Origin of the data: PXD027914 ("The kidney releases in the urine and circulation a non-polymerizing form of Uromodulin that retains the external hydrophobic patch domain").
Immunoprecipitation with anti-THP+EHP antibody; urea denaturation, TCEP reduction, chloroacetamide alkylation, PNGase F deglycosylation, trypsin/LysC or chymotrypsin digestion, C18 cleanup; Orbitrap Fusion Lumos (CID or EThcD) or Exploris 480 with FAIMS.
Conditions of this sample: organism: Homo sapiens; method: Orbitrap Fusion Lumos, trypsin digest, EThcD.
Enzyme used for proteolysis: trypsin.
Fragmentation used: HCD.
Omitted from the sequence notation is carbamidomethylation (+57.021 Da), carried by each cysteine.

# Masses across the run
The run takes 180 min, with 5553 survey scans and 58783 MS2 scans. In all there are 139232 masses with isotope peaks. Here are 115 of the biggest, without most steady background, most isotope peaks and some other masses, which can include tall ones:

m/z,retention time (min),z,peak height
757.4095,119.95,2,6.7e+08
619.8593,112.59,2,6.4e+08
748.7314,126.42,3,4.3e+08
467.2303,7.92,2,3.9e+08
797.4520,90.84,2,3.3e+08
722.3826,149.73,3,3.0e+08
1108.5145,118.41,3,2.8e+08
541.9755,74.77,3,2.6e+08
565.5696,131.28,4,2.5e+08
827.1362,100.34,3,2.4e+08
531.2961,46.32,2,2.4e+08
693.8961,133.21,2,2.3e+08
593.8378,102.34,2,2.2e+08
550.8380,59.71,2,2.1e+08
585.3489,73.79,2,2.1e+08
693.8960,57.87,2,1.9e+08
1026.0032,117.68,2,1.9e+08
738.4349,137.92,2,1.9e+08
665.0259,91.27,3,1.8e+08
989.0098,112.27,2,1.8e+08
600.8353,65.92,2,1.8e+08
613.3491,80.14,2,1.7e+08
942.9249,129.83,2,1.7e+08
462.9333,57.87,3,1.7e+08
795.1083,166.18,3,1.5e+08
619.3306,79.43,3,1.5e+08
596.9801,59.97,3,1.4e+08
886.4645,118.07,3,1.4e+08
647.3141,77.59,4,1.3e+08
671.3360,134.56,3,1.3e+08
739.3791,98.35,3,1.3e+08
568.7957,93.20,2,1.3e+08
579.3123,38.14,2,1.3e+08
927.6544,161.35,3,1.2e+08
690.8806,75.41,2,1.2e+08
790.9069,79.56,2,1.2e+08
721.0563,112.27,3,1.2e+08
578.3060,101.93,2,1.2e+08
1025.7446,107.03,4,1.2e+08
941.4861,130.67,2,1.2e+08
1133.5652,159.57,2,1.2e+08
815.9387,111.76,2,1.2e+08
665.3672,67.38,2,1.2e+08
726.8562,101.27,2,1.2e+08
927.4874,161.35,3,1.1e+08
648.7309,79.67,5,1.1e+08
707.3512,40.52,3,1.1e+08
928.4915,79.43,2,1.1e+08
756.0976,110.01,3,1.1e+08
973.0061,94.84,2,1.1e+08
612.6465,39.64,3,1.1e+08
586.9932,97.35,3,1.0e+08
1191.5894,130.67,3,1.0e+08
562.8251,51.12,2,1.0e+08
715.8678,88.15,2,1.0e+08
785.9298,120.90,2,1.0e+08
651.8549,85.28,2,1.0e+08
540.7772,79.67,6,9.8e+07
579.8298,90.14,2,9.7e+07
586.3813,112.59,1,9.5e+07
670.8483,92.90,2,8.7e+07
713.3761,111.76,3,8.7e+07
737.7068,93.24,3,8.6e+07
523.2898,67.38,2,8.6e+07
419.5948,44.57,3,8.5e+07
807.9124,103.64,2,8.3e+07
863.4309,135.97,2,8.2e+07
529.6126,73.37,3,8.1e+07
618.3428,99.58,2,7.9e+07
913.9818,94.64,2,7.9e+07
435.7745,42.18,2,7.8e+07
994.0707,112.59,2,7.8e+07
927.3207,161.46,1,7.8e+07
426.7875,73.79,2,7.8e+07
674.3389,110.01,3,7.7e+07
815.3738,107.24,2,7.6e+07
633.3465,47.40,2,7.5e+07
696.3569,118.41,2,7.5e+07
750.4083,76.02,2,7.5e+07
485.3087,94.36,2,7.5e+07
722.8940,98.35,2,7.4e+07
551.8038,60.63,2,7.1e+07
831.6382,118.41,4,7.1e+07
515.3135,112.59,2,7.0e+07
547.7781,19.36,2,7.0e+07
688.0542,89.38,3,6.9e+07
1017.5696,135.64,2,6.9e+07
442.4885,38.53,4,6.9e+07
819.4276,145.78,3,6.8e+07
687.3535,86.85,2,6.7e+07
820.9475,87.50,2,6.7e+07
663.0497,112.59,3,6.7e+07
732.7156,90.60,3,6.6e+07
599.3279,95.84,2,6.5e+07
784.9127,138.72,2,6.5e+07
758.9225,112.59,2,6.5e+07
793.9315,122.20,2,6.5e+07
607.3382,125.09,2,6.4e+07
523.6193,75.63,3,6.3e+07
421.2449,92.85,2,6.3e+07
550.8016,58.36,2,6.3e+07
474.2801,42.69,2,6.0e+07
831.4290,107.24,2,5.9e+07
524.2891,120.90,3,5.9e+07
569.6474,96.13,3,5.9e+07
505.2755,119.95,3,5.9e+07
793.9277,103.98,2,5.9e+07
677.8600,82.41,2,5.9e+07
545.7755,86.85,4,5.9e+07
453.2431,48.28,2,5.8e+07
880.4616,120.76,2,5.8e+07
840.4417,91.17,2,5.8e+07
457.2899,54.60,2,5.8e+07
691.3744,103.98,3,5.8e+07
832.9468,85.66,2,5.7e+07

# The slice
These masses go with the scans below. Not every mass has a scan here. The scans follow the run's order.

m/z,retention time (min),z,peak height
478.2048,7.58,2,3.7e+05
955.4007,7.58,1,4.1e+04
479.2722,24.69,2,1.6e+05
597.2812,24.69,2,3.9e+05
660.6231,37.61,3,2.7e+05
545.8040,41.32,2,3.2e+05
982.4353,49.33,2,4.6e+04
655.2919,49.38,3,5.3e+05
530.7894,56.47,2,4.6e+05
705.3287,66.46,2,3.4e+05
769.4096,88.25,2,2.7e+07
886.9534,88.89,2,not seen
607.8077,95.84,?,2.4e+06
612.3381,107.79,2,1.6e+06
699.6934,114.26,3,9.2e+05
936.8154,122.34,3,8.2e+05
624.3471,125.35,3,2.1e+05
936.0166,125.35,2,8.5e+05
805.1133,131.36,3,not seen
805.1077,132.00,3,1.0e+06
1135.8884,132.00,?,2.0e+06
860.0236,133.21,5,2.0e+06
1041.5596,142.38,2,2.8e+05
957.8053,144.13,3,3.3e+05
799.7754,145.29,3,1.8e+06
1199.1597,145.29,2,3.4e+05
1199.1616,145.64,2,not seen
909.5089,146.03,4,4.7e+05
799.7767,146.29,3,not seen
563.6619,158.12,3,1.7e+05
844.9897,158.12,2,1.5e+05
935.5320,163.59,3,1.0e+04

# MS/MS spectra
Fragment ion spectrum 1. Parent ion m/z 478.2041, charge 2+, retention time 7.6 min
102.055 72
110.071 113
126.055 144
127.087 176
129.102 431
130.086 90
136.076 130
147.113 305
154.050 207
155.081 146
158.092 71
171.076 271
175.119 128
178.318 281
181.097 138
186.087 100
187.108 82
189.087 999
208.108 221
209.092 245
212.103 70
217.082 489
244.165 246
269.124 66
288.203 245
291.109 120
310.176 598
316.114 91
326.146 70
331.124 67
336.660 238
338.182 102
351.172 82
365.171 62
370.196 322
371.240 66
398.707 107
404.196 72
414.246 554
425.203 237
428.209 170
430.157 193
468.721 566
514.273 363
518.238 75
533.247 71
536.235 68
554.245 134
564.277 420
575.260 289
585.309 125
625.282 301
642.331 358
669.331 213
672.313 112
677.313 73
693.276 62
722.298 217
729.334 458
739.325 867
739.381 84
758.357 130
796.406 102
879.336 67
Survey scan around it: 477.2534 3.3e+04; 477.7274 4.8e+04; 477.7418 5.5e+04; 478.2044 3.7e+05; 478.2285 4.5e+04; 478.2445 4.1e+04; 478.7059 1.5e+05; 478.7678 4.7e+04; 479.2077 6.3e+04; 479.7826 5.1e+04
Fragment matches:
102.06 imm E
129.10 y_1-H2O
130.09 y_1-NH3
136.08 imm Y
147.11 y_1
189.09 a_2
217.08 b_2
310.18 y_2
316.11 int(AED)
331.12 b_3
425.20 y_3
430.16 int(NAED)
536.24 y_4-H2O
554.25 y_4
625.28 y_5
722.30 y_6-NH3
739.33 y_6
Best hit: SENAEDYK (confident)

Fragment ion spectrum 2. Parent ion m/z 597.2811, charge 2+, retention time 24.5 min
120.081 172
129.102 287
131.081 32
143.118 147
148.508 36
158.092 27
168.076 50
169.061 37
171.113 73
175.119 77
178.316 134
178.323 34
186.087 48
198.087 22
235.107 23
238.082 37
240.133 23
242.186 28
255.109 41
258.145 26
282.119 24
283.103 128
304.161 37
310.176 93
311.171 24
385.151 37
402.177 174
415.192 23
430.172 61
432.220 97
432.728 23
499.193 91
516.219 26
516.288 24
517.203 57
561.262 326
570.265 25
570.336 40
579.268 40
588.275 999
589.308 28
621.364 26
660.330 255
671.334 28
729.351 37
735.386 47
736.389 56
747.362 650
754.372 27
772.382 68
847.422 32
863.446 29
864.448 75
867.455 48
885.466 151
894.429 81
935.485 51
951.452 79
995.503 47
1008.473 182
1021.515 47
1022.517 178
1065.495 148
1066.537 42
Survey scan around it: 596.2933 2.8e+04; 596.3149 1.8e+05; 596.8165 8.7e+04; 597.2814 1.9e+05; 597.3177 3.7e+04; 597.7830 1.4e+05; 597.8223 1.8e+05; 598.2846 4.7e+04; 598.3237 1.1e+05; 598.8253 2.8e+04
Fragment matches:
120.08 imm F
158.09 a_2
168.08 b_2-H2O
169.06 b_2-NH3
175.12 y_1
186.09 b_2
235.11 int(FS)
282.12 b_4-H2O
283.10 b_4-NH3
304.16 y_2
415.19 y_3-NH3
430.17 b_5-NH3
432.22 y_3
516.22 b_6-H2O
517.20 b_6-NH3
561.26 y_4
588.28 precursor-H2O^2
660.33 y_5
729.35 y_6-H2O
747.36 y_6
894.43 y_7
951.45 y_8
1008.47 y_9
1065.50 y_10
Best hit: QGGGFSVEQER (confident)
Probable co-eluting peptide: AVSAQDTSALTK (2+), giving b_2 171.11, b_3 258.15, y_7 735.39, y_8 863.45, y_10 1021.52

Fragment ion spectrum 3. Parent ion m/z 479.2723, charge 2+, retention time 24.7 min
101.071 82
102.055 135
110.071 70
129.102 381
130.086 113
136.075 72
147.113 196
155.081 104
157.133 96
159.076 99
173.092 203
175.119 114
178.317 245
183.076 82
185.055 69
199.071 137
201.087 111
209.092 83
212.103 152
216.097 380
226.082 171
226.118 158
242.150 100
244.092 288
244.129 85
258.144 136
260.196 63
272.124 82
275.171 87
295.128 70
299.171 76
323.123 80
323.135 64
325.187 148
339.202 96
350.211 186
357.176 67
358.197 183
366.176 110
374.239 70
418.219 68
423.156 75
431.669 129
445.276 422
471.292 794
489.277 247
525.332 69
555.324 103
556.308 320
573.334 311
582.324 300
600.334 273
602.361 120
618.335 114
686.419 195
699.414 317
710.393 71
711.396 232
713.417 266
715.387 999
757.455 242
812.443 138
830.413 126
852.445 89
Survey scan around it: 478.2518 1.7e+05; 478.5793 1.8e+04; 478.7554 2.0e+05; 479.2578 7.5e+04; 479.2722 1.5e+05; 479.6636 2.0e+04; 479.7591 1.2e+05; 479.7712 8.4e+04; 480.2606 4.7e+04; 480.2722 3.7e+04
Fragment matches:
101.07 imm Q
102.06 a_1
129.10 y_1-H2O
130.09 y_1-NH3
147.11 y_1
173.09 a_2
183.08 b_2-H2O
201.09 b_2
244.13 a_3
258.14 y_2-NH3
272.12 b_3
275.17 y_2
299.17 int(LQG)
445.28 y_4
556.31 y_5-NH3
573.33 y_5
686.42 y_6
757.46 y_7
Best hit: EAALQGLQK (confident)

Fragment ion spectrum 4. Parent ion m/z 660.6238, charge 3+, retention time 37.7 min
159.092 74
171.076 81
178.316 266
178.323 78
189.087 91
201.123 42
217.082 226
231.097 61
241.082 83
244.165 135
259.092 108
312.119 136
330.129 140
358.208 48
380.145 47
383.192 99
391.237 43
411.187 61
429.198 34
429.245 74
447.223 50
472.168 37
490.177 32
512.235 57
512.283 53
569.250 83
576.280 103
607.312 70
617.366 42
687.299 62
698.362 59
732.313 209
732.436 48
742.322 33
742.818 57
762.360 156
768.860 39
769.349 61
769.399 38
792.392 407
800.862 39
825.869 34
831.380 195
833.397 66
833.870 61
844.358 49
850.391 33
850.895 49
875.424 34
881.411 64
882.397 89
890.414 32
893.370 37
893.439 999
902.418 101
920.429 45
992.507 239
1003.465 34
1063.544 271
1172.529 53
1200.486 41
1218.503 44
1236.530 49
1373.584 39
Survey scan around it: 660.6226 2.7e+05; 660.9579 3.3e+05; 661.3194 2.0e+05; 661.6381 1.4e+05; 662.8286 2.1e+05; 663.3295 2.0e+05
Fragment matches:
159.09 imm W
189.09 a_2
217.08 b_2
244.17 y_2
358.21 y_3
380.15 b_3
429.25 y_4
512.28 y_5-CH4SO
576.28 y_5
687.30 y_12^2
698.36 y_6-CH4SO
742.32 y_13-H2O^2
742.82 y_13-NH3^2
762.36 y_6
768.86 y_14-CH4SO^2
769.40 y_7-CH4SO
800.86 y_14^2
833.40 y_7
850.39 y_15-CH4SO^2
850.90 y_15-CH4SO^2 isotope
882.40 y_15^2
902.42 y_8-H2O
920.43 y_8
1172.53 y_11-CH4SO
1200.49 b_11-H2O
1218.50 b_11
1236.53 y_11
1373.58 y_12
Best hit: TDYVQHSNDSAWM[+15.9949]ANPK (confident)
Probable co-eluting peptide: EEAVTGQSEMLK (2+), giving b_2 259.09, b_3 330.13, y_3 391.24, b_4 429.20, y_5 607.31, y_7 792.39, y_8 893.44, y_9 992.51, y_10 1063.54

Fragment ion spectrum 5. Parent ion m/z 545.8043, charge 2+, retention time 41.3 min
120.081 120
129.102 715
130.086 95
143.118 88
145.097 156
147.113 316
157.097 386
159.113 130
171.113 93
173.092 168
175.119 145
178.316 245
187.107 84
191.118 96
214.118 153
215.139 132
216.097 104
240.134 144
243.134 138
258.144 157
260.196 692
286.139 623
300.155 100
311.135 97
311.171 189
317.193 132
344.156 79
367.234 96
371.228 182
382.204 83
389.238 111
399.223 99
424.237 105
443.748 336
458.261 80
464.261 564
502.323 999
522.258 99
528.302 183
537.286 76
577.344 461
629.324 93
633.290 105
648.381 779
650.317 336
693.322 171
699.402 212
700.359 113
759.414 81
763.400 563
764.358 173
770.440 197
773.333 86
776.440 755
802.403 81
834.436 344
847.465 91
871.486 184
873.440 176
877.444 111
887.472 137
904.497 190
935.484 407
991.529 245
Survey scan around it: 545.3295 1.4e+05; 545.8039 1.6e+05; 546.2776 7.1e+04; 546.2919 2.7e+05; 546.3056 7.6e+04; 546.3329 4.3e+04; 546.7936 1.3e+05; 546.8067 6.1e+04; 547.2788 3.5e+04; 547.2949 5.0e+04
Fragment matches:
120.08 imm F
159.11 a_2
175.12 y_1
187.11 b_2
317.19 y_3
344.16 int(SQQ)
464.26 y_4
537.29 precursor-NH3^2
577.34 y_5
648.38 y_6
759.41 y_7-NH3
776.44 y_7
887.47 y_8-NH3
904.50 y_8
991.53 y_9
Best hit: VSQQAIFAAR (confident)

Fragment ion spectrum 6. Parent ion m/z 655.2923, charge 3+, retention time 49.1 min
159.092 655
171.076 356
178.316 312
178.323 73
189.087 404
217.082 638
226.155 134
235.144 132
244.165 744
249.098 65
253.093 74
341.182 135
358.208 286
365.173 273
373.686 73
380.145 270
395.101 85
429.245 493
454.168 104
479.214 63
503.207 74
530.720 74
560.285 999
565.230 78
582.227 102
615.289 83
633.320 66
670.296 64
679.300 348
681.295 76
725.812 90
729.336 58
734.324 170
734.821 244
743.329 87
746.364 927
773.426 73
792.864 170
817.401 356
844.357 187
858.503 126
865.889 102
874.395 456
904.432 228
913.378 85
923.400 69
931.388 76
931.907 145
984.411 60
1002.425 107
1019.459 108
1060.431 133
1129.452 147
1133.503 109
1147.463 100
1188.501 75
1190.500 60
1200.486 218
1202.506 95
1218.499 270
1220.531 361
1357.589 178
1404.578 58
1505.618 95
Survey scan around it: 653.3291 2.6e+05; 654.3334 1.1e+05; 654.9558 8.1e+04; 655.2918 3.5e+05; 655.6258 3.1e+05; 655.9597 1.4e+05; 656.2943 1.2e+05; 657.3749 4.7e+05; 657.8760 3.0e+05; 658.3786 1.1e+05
Compared with scan 4, this peptide measures about 15.99 Da lighter. Shared peaks include that scan's b_2, b_3, b_11, y_2, y_3 and y_4. Shifted by that mass: scan 4's y_5 to 560.29, y_6 to 746.36, y_7 to 817.40, y_8 to 904.43, y_11 to 1220.53.
Fragment matches:
159.09 imm W
189.09 a_2
217.08 b_2
226.16 y_2-H2O
244.17 y_2
341.18 y_3-NH3
358.21 y_3
365.17 y_6-NH3^2
373.69 y_6^2
380.15 b_3
429.25 y_4
454.17 int(HSND)
479.21 b_4
503.21 int(WMAN)
530.72 b_9^2
560.29 y_5
565.23 b_10-H2O^2
670.30 y_12-H2O^2
679.30 y_12^2
729.34 y_6-NH3
734.32 y_13-H2O^2
734.82 y_13-NH3^2
743.33 y_13^2
746.36 y_6
792.86 y_14^2
817.40 y_7
865.89 y_15-NH3^2
874.40 y_15^2
904.43 y_8
923.40 y_16-NH3^2
931.91 y_16^2
1002.43 y_9-NH3
1019.46 y_9
1060.43 b_9
1129.45 b_10-H2O
1133.50 y_10
1147.46 b_10
1190.50 a_11
1200.49 b_11-H2O
1218.50 b_11
1220.53 y_11
1357.59 y_12
1404.58 b_12
Best hit: TDYVQHSNDSAWMANPK (confident)

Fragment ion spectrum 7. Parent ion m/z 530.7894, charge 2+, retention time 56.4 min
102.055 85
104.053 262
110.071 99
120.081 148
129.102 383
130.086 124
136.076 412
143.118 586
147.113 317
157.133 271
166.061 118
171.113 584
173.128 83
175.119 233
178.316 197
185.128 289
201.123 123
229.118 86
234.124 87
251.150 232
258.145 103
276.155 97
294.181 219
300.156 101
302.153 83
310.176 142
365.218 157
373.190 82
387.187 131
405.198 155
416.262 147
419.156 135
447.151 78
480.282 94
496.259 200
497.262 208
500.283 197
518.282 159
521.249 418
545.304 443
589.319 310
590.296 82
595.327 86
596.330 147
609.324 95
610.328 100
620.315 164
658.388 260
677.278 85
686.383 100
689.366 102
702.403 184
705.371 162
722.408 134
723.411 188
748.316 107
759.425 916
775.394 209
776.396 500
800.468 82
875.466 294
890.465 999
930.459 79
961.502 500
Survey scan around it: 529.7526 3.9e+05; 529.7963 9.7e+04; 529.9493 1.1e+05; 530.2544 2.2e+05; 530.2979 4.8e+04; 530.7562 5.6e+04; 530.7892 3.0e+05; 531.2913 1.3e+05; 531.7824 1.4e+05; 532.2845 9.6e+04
Fragment matches:
102.06 imm E
104.05 imm M
129.10 y_1-H2O
130.09 y_1-NH3
143.12 a_2
147.11 y_1
171.11 b_2
258.15 y_2-H2O
276.16 y_2
302.15 b_3
373.19 int(AMGL)
387.19 y_3-H2O
405.20 y_3
518.28 y_4
589.32 y_5
702.40 y_6
759.43 y_7
890.47 y_8
961.50 y_9
Best hit: VAMGLAIEEK (tentative); VAMGLALEEK (tentative)

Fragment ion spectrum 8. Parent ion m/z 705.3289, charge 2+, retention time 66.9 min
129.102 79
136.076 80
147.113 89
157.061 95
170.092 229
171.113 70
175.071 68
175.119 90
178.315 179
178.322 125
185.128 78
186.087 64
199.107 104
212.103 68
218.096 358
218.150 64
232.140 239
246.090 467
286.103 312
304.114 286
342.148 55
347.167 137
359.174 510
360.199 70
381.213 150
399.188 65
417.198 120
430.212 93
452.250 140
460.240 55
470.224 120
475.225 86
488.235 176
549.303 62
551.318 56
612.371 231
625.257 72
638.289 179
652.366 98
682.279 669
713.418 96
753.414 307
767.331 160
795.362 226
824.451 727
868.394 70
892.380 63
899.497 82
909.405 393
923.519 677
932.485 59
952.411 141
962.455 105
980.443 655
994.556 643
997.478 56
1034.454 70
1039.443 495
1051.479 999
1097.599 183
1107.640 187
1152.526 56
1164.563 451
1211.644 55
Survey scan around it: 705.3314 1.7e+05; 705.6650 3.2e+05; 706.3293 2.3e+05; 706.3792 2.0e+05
Fragment matches:
136.08 imm Y
171.11 int(IG)
175.12 y_1
185.13 int(LA)
186.09 int(AN)
218.10 a_2
232.14 y_2
246.09 b_2
342.15 b_3-NH3
347.17 y_3
359.17 b_3
430.21 b_4
625.26 y_5
682.28 y_6
795.36 y_7
892.38 y_8-NH3
909.41 y_8
980.44 y_9
1034.45 y_10-NH3
1051.48 y_10
1164.56 y_11
Best hit: NMLAANIGYDDGR (tentative); NMLAANLGYDDGR (tentative)
Probable co-eluting peptide: SSELAVATTVAYAK (2+), giving y_1 147.11, b_2 175.07, y_2 218.15, b_3 304.11, y_3 381.21, b_4 417.20, y_4 452.25, b_5 488.24, y_5 551.32, y_6 652.37, y_7 753.41, y_8 824.45, y_9 923.52, y_10 994.56, y_11 1107.64

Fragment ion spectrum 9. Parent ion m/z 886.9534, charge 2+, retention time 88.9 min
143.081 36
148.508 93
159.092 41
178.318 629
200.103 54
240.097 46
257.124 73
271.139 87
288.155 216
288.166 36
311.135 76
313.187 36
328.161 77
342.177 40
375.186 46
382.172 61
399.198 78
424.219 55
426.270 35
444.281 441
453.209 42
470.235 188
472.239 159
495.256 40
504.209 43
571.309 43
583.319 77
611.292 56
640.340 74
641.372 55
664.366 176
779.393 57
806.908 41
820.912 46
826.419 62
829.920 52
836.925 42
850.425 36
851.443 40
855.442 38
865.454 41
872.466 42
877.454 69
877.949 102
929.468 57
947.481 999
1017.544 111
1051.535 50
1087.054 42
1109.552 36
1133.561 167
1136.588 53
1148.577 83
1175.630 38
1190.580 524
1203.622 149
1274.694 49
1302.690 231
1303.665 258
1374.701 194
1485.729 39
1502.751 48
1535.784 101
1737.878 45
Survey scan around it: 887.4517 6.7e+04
Fragment matches:
143.08 b_2
159.09 imm W
200.10 int(AQ)
257.12 int(QQ)
271.14 b_3
313.19 int(QAL)
328.16 int(AQQ)
382.17 b_4-NH3
399.20 b_4
426.27 y_4-H2O
444.28 y_4
453.21 b_5-NH3
470.24 b_5
504.21 int(PADGY)
583.32 b_6
640.34 b_7
664.37 y_6
779.39 y_7
806.91 y_15-H2O^2
826.42 b_8
850.43 y_8
877.95 precursor-H2O^2
929.47 y_9-H2O
947.48 y_9
1133.56 y_10
1190.58 y_11
1303.67 y_12
1374.70 y_13
1485.73 y_14-NH3
1502.75 y_14
Best hit: AAQQALGWPADGYPTVK (confident)

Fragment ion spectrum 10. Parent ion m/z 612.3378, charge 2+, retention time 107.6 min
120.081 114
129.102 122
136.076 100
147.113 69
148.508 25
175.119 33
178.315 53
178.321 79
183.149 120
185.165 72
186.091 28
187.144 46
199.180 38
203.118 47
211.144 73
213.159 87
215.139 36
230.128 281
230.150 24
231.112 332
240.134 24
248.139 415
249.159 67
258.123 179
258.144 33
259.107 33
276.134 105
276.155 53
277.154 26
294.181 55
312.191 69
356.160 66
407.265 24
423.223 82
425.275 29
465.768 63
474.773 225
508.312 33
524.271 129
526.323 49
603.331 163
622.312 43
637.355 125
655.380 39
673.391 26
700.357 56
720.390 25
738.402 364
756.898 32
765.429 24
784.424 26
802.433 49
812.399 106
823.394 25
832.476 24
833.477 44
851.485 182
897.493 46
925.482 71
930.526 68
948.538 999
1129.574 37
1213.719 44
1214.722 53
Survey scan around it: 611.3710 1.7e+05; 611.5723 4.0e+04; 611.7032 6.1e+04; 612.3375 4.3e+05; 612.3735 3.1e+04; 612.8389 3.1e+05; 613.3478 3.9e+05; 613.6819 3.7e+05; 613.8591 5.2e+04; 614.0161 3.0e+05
Fragment matches:
120.08 imm F
129.10 y_1-H2O
147.11 y_1
183.15 int(PL-CO)
187.14 int(LT-CO)
211.14 int(PL)
215.14 int(LT)
248.14 a_2
258.12 b_2-H2O
258.14 y_2-H2O
259.11 b_2-NH3
276.13 b_2
276.16 y_2
294.18 int(PLT-H2O)
312.19 int(PLT)
356.16 b_3-NH3
423.22 y_3
425.28 int(PLTL)
465.77 y_8-H2O^2
474.77 y_8^2
524.27 y_4
526.32 int(PLTLT)
603.33 precursor-H2O^2
637.36 y_5
673.39 int(PLTLTF)
720.39 y_6-H2O
738.40 y_6
784.42 b_7-NH3
833.48 y_7-H2O
851.49 y_7
Best hit: QFPLTLTFEK (confident)

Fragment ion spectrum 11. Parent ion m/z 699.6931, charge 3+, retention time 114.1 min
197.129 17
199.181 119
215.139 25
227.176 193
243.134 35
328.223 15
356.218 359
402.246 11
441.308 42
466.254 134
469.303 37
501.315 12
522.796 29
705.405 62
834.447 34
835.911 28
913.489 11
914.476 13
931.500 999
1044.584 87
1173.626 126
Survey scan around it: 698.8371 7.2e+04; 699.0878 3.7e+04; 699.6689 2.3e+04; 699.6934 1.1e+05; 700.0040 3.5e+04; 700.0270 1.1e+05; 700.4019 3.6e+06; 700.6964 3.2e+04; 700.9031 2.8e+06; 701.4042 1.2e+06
Fragment matches:
835.91 y_13^2
Best hit: ALELPEHLTDLFEREER (tentative)

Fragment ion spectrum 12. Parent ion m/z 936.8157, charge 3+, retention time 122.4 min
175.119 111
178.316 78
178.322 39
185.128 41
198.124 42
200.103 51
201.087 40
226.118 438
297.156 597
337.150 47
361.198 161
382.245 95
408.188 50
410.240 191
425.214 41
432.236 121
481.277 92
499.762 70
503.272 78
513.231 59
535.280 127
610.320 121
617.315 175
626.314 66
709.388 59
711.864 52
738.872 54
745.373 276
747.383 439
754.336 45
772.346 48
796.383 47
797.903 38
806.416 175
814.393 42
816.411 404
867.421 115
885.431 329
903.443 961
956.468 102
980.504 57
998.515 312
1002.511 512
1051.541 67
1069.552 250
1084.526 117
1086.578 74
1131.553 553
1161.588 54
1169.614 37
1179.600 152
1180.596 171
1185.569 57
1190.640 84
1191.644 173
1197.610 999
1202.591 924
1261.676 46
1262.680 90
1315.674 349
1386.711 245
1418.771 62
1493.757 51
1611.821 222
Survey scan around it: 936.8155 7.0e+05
Fragment matches:
175.12 y_1
185.13 int(AL)
198.12 int(QP-CO)
200.10 int(AQ)
201.09 int(AE)
226.12 int(QP)
297.16 int(AQP)
361.20 y_2
410.24 int(LAQP)
425.21 int(AQPQ)
432.24 y_3
481.28 int(PQAIA)
503.27 y_4
513.23 int(PDATQ)
610.32 int(PQAIAE)
617.32 y_5
626.31 b_6
745.37 y_6
796.38 b_8-H2O
797.90 y_15-NH3^2
806.42 y_15^2
814.39 b_8
816.41 y_7
867.42 b_9-H2O
885.43 b_9
903.44 y_8
980.50 b_10-H2O
998.52 b_10
1002.51 y_9
1051.54 b_11-H2O
1069.55 b_11
1131.55 y_10
1169.61 a_12
1179.60 b_12-H2O
1180.60 b_12-H2O isotope
1185.57 y_11-NH3
1197.61 b_12
1202.59 y_11
1315.67 y_12
1386.71 y_13
1493.76 b_15
1611.82 y_15
Best hit: LPDATQSTALAQPQAIAEVSAQNAAWR (confident)

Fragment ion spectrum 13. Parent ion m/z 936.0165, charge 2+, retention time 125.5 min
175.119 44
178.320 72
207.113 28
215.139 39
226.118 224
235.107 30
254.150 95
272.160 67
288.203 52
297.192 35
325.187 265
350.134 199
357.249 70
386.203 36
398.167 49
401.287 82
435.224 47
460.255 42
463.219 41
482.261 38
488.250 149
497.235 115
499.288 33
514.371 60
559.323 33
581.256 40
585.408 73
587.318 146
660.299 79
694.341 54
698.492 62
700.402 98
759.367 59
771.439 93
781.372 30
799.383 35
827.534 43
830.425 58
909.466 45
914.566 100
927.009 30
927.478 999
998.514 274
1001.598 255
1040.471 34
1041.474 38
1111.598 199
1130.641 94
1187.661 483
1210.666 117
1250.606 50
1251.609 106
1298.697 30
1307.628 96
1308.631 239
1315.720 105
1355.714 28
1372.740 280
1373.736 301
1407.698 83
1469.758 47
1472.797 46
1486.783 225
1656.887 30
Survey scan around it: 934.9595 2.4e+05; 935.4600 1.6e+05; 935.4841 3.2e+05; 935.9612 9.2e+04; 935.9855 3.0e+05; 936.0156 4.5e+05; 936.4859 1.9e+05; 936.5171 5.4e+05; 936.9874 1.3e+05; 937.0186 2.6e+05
Fragment matches:
175.12 y_1
215.14 b_2
254.15 b_3-H2O
272.16 b_3
288.20 y_2
386.20 int(TGLN)
401.29 y_3
482.26 b_5-NH3
499.29 b_5
514.37 y_4
585.41 y_5
698.49 y_6
827.53 y_7
914.57 y_8
927.01 precursor-H2O^2
1001.60 y_9
1130.64 y_10
1187.66 y_11
1298.70 y_12-NH3
1315.72 y_12
1355.71 y_13-NH3
1372.74 y_13
1373.74 y_13 isotope
1469.76 y_14-NH3
1486.78 y_14
1656.89 y_16
Best hit: ITGLNGQGESSELALLLR (confident)

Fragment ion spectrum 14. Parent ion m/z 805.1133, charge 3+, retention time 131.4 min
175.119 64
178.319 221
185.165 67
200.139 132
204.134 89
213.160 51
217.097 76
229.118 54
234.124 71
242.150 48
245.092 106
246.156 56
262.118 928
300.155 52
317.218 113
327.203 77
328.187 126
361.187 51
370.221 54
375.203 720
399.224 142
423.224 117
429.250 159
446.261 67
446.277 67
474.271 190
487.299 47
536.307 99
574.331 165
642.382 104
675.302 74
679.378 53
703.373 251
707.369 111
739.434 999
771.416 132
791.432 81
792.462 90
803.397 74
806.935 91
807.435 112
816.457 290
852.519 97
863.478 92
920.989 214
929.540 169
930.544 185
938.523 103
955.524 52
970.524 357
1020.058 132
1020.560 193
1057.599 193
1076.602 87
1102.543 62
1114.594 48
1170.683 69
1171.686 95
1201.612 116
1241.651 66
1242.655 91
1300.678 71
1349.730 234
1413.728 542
Fragment matches:
185.17 int(LV-CO)
200.14 int(AK)
204.13 y_2
213.16 int(LV)
229.12 int(DL)
234.12 a_2
245.09 b_2-NH3
262.12 b_2
300.16 int(DLA)
317.22 y_3
327.20 int(NLV)
328.19 int(VDL)
370.22 y_7^2
375.20 b_3
399.22 int(VDLA)
423.22 int(PPVE)
446.26 y_4
446.28 a_4
474.27 b_4
536.31 int(PPVEL)
642.38 y_6
675.30 int(PTSM[+15.9949]EL)
707.37 y_13^2
739.43 y_7
771.42 y_14^2
806.94 y_15^2
807.44 y_15^2 isotope
852.52 y_8
863.48 y_16^2
920.99 y_17^2
938.52 y_18-CH4SO^2
970.52 y_18^2
1020.06 y_19^2
1020.56 y_19^2 isotope
1076.60 y_20^2
1349.73 y_13-CH4SO
1413.73 y_13
Best hit: FNLVVDLAKPTSM[+15.9949]ELPPVELGK (fairly confident)

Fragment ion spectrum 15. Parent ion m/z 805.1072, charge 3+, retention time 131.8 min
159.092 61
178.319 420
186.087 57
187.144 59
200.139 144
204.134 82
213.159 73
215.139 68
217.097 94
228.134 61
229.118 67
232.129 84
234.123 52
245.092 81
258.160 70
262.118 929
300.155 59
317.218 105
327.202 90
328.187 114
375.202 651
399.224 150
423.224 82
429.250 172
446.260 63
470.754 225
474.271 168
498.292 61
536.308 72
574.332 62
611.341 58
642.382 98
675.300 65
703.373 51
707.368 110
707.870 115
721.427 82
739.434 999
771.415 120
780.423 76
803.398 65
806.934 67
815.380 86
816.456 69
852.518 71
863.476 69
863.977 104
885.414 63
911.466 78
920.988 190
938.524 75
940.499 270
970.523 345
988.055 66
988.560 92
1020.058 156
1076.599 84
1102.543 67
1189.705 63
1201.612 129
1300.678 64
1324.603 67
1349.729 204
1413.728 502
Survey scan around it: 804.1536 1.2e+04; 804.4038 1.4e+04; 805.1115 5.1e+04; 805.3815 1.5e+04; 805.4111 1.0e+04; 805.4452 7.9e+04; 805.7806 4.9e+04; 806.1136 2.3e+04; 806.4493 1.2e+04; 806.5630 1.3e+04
The same precursor as scan 14 and at about the same time. Shared peaks include scan 14's y_13^2, y_14^2, y_15^2, y_16^2, y_17^2, y_18^2, y_19^2 and y_20^2.
Fragment matches:
200.14 int(AK)
204.13 y_2
213.16 int(LV)
228.13 int(NL)
229.12 int(DL)
234.12 a_2
245.09 b_2-NH3
262.12 b_2
300.16 int(DLA)
317.22 y_3
327.20 int(NLV)
328.19 int(VDL)
375.20 b_3
399.22 int(VDLA)
423.22 int(PPVE)
446.26 y_4
474.27 b_4
536.31 int(PPVEL)
642.38 y_6
675.30 int(PTSM[+15.9949]EL)
707.37 y_13^2
707.87 b_13-H2O^2
721.43 y_7-H2O
739.43 y_7
771.42 y_14^2
806.93 y_15^2
852.52 y_8
863.48 y_16^2
863.98 y_16^2 isotope
920.99 y_17^2
938.52 y_18-CH4SO^2
970.52 y_18^2
988.06 y_19-CH4SO^2
988.56 y_19-CH4SO^2 isotope
1020.06 y_19^2
1076.60 y_20^2
1349.73 y_13-CH4SO
1413.73 y_13
Best hit: FNLVVDLAKPTSM[+15.9949]ELPPVELGK (confident)

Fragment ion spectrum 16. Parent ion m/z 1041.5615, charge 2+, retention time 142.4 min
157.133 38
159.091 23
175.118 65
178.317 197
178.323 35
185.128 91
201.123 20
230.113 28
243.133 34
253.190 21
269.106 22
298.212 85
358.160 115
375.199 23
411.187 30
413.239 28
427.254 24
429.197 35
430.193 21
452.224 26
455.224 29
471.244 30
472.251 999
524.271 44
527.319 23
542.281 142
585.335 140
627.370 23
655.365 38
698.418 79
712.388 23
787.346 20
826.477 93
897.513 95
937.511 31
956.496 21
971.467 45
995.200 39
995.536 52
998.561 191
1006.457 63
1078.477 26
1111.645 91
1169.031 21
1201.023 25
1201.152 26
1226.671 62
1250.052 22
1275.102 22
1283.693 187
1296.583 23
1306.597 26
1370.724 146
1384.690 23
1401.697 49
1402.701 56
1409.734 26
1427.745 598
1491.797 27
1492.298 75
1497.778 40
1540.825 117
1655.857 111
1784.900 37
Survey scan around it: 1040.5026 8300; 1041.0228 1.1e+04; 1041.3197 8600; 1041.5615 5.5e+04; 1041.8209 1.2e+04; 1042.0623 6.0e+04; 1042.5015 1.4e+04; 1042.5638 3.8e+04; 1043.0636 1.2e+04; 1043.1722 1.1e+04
Fragment matches:
157.13 a_2
175.12 y_1
185.13 b_2
243.13 int(LE)
298.21 b_3
358.16 int(LED)
375.20 y_3
427.25 b_4
455.22 y_4-NH3
471.24 int(LLED)
472.25 y_4
524.27 b_5-H2O
542.28 b_5
585.34 y_5
627.37 a_6
655.37 b_6
698.42 y_6
712.39 b_7
826.48 y_7
897.51 y_8
971.47 b_10
998.56 y_9
1111.65 y_10
1226.67 y_11
1283.69 y_12
1370.72 y_13
1384.69 b_14
1409.73 y_14-H2O
1427.75 y_14
1497.78 b_15
1540.83 y_15
1655.86 y_16
1784.90 y_17
Best hit: ALLEDIGSGDITAQLIPAER (tentative); ALLEDLGSGDITAQLIPAER (tentative)

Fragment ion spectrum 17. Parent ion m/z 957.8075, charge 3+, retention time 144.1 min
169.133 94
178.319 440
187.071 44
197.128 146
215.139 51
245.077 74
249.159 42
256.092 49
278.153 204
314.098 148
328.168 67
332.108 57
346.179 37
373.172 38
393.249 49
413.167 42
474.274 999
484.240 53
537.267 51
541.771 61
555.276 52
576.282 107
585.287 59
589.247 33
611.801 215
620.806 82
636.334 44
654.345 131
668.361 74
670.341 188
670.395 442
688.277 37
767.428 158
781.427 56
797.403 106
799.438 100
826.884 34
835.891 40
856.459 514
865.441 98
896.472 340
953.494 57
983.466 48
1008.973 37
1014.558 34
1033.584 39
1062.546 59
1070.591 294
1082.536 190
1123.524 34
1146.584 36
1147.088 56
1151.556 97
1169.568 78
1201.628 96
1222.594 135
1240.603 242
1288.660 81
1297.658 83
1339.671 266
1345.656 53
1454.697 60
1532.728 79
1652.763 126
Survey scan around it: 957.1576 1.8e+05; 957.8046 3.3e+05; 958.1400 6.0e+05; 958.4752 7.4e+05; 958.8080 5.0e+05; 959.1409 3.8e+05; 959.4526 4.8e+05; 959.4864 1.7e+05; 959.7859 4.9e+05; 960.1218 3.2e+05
Fragment matches:
169.13 a_2
187.07 int(EG)
197.13 b_2
215.14 int(LT)
245.08 int(DE)
278.15 y_2
314.10 int(DES-H2O)
328.17 int(PVM)
332.11 int(DES)
346.18 int(MLT)
373.17 int(SAVD)
393.25 int(PVPV)
474.27 y_4
537.27 b_6-H2O
555.28 b_6
636.33 b_7-H2O
654.35 b_7
670.40 y_6
767.43 b_8
781.43 y_7-H2O
799.44 y_7
856.46 y_8
896.47 b_9
953.49 b_10
1070.59 y_10
1082.54 b_11
1151.56 b_12-H2O
1169.57 b_12
1201.63 y_11
1222.59 b_13-H2O
1240.60 b_13
1288.66 y_12
1339.67 b_14
1454.70 b_15
1532.73 y_14
1652.76 b_17-H2O
Best hit: VPVDGSVLEGESAVDESMLTGEPVPVMK (tentative); PVVDGSVLEGESAVDESMLTGEPVPVMK (tentative)

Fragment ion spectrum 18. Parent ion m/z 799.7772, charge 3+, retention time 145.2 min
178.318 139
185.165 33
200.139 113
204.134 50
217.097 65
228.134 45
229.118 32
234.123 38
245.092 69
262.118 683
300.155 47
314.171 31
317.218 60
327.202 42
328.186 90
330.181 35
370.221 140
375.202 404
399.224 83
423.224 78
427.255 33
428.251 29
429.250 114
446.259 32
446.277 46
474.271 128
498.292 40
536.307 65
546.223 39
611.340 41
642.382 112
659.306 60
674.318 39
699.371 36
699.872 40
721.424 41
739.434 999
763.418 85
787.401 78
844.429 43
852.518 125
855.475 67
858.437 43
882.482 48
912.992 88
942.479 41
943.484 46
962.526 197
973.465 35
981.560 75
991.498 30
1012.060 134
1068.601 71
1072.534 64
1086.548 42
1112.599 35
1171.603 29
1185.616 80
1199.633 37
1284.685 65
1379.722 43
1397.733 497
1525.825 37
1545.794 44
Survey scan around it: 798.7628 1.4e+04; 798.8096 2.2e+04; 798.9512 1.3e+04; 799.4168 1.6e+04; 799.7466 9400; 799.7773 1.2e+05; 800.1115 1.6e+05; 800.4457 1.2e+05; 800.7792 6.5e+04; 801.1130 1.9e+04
Relative to scan 15, this peptide measures about 15.99 Da lighter. The peaks in common include scan 15's b_3, b_4, y_2, y_3, y_4, y_6, y_7 and y_8. Shifted by that mass, divided by the ion's charge: that scan's y_13 to 1397.73, y_13^2 to 699.37, y_14^2 to 763.42, y_16^2 to 855.48, y_17^2 to 912.99.
Fragment matches:
200.14 int(AK)
204.13 y_2
228.13 int(NL)
229.12 int(DL)
234.12 a_2
245.09 b_2-NH3
262.12 b_2
300.16 int(DLA)
314.17 int(VVD)
317.22 y_3
327.20 int(NLV)
328.19 int(VDL)
370.22 y_7^2
375.20 b_3
399.22 int(VDLA)
423.22 int(PPVE)
427.26 int(LVVD)
428.25 y_4-H2O
446.26 y_4
446.28 a_4
474.27 b_4
536.31 int(PPVEL)
546.22 int(PTSME)
642.38 y_6
659.31 int(PTSMEL)
699.37 y_13^2
699.87 b_13-H2O^2
721.42 y_7-H2O
739.43 y_7
763.42 y_14^2
852.52 y_8
855.48 y_16^2
912.99 y_17^2
962.53 y_18^2
981.56 y_9
1012.06 y_19^2
1068.60 y_20^2
1112.60 y_10
1199.63 y_11
1379.72 y_13-H2O
1397.73 y_13
1525.83 y_14
1545.79 b_14
Best hit: FNLVVDLAKPTSMELPPVELGK (confident)

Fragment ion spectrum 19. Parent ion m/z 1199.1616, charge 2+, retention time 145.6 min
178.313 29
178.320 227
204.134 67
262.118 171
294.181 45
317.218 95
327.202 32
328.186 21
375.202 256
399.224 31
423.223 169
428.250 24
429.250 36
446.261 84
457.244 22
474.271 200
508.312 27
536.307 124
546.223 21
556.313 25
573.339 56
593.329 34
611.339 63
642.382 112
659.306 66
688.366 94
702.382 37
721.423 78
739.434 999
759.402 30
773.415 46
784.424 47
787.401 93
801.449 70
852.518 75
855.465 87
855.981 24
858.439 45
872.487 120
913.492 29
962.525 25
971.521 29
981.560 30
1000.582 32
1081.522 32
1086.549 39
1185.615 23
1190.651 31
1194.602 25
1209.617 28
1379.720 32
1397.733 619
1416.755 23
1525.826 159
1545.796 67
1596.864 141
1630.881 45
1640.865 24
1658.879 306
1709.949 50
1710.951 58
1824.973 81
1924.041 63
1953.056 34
The same neutral mass as scan 18, in a different charge state and at about the same time. Recurring here: scan 18's y_4, y_6, y_7, y_8, y_9, y_13, y_14 and y_18^2.
Fragment matches:
204.13 y_2
262.12 b_2
294.18 int(PPV)
317.22 y_3
327.20 int(NLV)
328.19 int(VDL)
375.20 b_3
399.22 int(VDLA)
423.22 int(PPVE)
428.25 y_4-H2O
446.26 y_4
457.24 b_4-NH3
474.27 b_4
536.31 int(PPVEL)
546.22 int(PTSME)
556.31 b_5-NH3
573.34 b_5
593.33 int(PPVELG)
642.38 y_6
659.31 int(PTSMEL)
688.37 b_6
721.42 y_7-H2O
739.43 y_7
784.42 b_7-NH3
801.45 b_7
852.52 y_8
872.49 b_8
962.53 y_18^2
981.56 y_9
1000.58 b_9
1190.65 precursor-NH3^2
1379.72 y_13-H2O
1397.73 y_13
1416.76 b_13
1525.83 y_14
1545.80 b_14
1596.86 y_15
1630.88 a_15
1640.87 b_15-H2O
1658.88 b_15
1709.95 y_16
1710.95 y_16 isotope
1824.97 y_17
1924.04 y_18
Best hit: FNLVVDLAKPTSMELPPVELGK (confident)

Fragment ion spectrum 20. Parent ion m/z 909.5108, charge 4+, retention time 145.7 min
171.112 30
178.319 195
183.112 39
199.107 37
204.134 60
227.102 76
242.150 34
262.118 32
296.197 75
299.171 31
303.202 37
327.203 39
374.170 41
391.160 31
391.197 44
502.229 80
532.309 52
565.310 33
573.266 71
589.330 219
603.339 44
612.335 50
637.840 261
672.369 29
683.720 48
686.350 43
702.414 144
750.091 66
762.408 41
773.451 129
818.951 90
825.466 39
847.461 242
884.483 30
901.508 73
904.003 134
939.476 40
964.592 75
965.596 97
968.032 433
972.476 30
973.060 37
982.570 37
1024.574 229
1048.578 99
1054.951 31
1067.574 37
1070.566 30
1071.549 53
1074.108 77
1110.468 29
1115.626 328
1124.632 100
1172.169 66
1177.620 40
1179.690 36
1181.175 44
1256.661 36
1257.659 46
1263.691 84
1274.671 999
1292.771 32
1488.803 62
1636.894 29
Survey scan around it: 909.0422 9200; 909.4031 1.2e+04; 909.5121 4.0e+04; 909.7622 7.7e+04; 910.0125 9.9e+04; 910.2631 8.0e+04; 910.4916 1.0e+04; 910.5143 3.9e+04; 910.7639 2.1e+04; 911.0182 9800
Fragment matches:
171.11 b_2
199.11 int(PT)
204.13 y_2
227.10 int(PE)
242.15 int(IQ)
299.17 int(GIQ)
303.20 y_3
327.20 int(PTK)
374.17 int(PEF)
502.23 int(PEFQ)
532.31 y_5
565.31 b_16^3
573.27 int(PEFQA)
589.33 y_6
612.34 b_6
637.84 y_12^2
672.37 b_13-NH3^2
686.35 int(PEFQAI)
702.41 y_7
750.09 b_21^3
762.41 b_14^2
773.45 y_8
818.95 b_15^2
847.46 b_16^2
884.48 y_9-NH3
901.51 y_9
904.00 b_17^2
939.48 b_9
968.03 b_18^2
1024.57 b_19^2
1048.58 y_10
1067.57 b_10
1074.11 b_20^2
1115.63 b_21-H2O^2
1124.63 b_21^2
1172.17 b_22-H2O^2
1177.62 y_11
1181.18 b_22^2
1256.66 y_12-H2O
1257.66 y_12-H2O isotope
1263.69 b_12
1274.67 y_12
1488.80 y_14
1636.89 b_15
Best hit: VADPTKPTEKPVPYIGIQLVTIPEFQAIGTQVGK (confident)

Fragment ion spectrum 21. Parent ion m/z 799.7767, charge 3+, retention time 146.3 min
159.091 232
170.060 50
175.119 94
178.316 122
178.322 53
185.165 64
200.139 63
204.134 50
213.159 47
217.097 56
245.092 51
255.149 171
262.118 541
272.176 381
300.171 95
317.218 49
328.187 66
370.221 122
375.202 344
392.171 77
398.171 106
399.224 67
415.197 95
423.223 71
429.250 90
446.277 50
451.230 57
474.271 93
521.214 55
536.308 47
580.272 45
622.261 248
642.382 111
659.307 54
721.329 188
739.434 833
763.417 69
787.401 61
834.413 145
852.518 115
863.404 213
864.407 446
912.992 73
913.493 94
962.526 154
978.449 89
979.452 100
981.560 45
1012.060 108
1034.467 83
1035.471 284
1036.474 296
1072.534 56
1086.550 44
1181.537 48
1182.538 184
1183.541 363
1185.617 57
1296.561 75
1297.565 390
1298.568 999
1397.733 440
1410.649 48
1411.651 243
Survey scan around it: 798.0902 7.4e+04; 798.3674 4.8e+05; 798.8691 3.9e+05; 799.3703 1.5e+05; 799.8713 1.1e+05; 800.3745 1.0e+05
Same neutral mass as scan 19, at another charge. Recurring here: scan 19's y_2, y_3, y_6, y_7, y_8, y_9, y_13 and y_18^2.
Fragment matches:
204.13 y_2
245.09 b_2-NH3
262.12 b_2
317.22 y_3
328.19 int(VDL)
370.22 y_7^2
375.20 b_3
399.22 int(VDLA)
423.22 int(PPVE)
446.28 a_4
474.27 b_4
536.31 int(PPVEL)
642.38 y_6
659.31 int(PTSMEL)
739.43 y_7
763.42 y_14^2
852.52 y_8
912.99 y_17^2
913.49 y_17^2 isotope
962.53 y_18^2
981.56 y_9
1012.06 y_19^2
1397.73 y_13
Best hit: FNLVVDLAKPTSMELPPVELGK (confident)
Probable co-eluting peptide: WLDFGNPWEFER (2+), giving y_1 175.12, b_2 300.17, b_3 415.20, y_3 451.23, y_4 580.27, y_6 863.40, y_8 1034.47, y_9 1181.54, y_10 1296.56

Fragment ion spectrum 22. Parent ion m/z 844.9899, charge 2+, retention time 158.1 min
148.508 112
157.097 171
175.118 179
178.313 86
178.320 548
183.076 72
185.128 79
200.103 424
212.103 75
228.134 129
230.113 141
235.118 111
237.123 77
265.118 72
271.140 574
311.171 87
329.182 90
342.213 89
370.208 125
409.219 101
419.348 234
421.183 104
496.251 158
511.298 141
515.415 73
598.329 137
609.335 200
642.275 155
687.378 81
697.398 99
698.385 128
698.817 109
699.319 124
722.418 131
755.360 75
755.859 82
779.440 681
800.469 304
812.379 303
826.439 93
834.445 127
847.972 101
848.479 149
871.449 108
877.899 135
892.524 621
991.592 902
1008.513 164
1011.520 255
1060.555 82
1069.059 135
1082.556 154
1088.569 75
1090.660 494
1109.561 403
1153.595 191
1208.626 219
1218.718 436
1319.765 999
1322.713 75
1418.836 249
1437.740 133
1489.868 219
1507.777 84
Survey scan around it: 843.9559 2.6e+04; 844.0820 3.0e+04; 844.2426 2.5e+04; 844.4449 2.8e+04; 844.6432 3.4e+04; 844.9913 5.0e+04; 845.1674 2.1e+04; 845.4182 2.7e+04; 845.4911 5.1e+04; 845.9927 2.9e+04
Fragment matches:
175.12 y_1
183.08 b_2-NH3
200.10 b_2
212.10 int(TQ-H2O)
228.13 int(QV)
230.11 int(TQ)
271.14 b_3
311.17 int(VTQ-H2O)
329.18 int(VTQ)
342.21 a_4
370.21 b_4
409.22 y_3
496.25 y_4
609.34 y_5
698.39 b_7
722.42 y_6
779.44 y_7
800.47 y_15-H2O^2
892.52 y_8
991.59 y_9
1090.66 y_10
1218.72 y_11
1319.77 y_12
1418.84 y_13
1489.87 y_14
Best hit: AQAVTQVVLGILSYAR (confident)

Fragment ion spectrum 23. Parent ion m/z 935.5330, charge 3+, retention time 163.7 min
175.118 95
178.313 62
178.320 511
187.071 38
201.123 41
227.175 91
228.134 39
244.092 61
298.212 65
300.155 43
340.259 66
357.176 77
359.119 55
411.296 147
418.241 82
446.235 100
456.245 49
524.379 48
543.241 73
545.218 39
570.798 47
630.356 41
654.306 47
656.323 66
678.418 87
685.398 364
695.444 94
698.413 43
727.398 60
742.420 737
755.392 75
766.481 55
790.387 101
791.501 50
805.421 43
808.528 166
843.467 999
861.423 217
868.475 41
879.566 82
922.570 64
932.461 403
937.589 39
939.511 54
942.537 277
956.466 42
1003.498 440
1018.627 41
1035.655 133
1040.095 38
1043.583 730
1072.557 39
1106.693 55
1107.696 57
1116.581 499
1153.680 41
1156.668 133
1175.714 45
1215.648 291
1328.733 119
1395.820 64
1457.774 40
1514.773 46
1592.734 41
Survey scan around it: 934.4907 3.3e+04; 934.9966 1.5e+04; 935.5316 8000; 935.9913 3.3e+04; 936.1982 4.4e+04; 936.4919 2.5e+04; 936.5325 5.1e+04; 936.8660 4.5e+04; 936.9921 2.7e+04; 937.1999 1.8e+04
Fragment matches:
570.80 b_12^2
698.41 y_13^2
727.40 b_7
1395.82 y_13
Best hit: AEDALKVGAVDAVVAPDKLAEAALNLIK (tentative); ILLIGANGTIGSAVDKELSQRHEIIR picked at isotope +1 (doubtful)
Probable co-eluting peptide: GELNELVLAAACIAGVDR (2+), giving y_1 175.12, b_2 187.07, b_3 300.16, y_4 446.24, b_5 543.24, y_6 630.36, b_6 656.32, b_7 755.39, y_7 790.39, y_8 861.42, b_8 868.48, y_9 932.46, b_9 939.51, y_10 1003.50, y_11 1116.58, y_12 1215.65, y_13 1328.73, y_14 1457.77

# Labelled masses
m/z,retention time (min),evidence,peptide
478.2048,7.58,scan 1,SENAEDYK
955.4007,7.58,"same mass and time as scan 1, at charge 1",SENAEDYK
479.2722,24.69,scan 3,EAALQGLQK
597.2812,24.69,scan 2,QGGGFSVEQER
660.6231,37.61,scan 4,TDYVQHSNDSAWM[+15.9949]ANPK
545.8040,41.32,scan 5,VSQQAIFAAR
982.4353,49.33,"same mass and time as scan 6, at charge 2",TDYVQHSNDSAWMANPK
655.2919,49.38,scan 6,TDYVQHSNDSAWMANPK
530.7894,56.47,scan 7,VAMGLAIEEK (I or L uncertain)
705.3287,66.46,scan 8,NMLAANIGYDDGR (I or L uncertain)
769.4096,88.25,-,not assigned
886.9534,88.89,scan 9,AAQQALGWPADGYPTVK
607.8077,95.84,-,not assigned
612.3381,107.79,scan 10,QFPLTLTFEK
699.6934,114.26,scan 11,ALELPEHLTDLFEREER (uncertain)
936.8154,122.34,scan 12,LPDATQSTALAQPQAIAEVSAQNAAWR
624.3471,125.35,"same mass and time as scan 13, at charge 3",ITGLNGQGESSELALLLR
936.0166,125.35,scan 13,ITGLNGQGESSELALLLR
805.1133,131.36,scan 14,FNLVVDLAKPTSM[+15.9949]ELPPVELGK
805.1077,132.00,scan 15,FNLVVDLAKPTSM[+15.9949]ELPPVELGK
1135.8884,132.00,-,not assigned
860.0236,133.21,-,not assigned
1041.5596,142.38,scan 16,ALLEDIGSGDITAQLIPAER (I or L uncertain)
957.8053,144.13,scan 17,VPVDGSVLEGESAVDESMLTGEPVPVMK (uncertain)
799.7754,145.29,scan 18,FNLVVDLAKPTSMELPPVELGK
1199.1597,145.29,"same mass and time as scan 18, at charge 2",FNLVVDLAKPTSMELPPVELGK
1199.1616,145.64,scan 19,FNLVVDLAKPTSMELPPVELGK
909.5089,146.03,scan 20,VADPTKPTEKPVPYIGIQLVTIPEFQAIGTQVGK
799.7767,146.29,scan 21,FNLVVDLAKPTSMELPPVELGK
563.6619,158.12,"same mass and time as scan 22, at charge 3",AQAVTQVVLGILSYAR
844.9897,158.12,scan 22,AQAVTQVVLGILSYAR
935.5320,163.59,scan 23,AEDALKVGAVDAVVAPDKLAEAALNLIK (uncertain)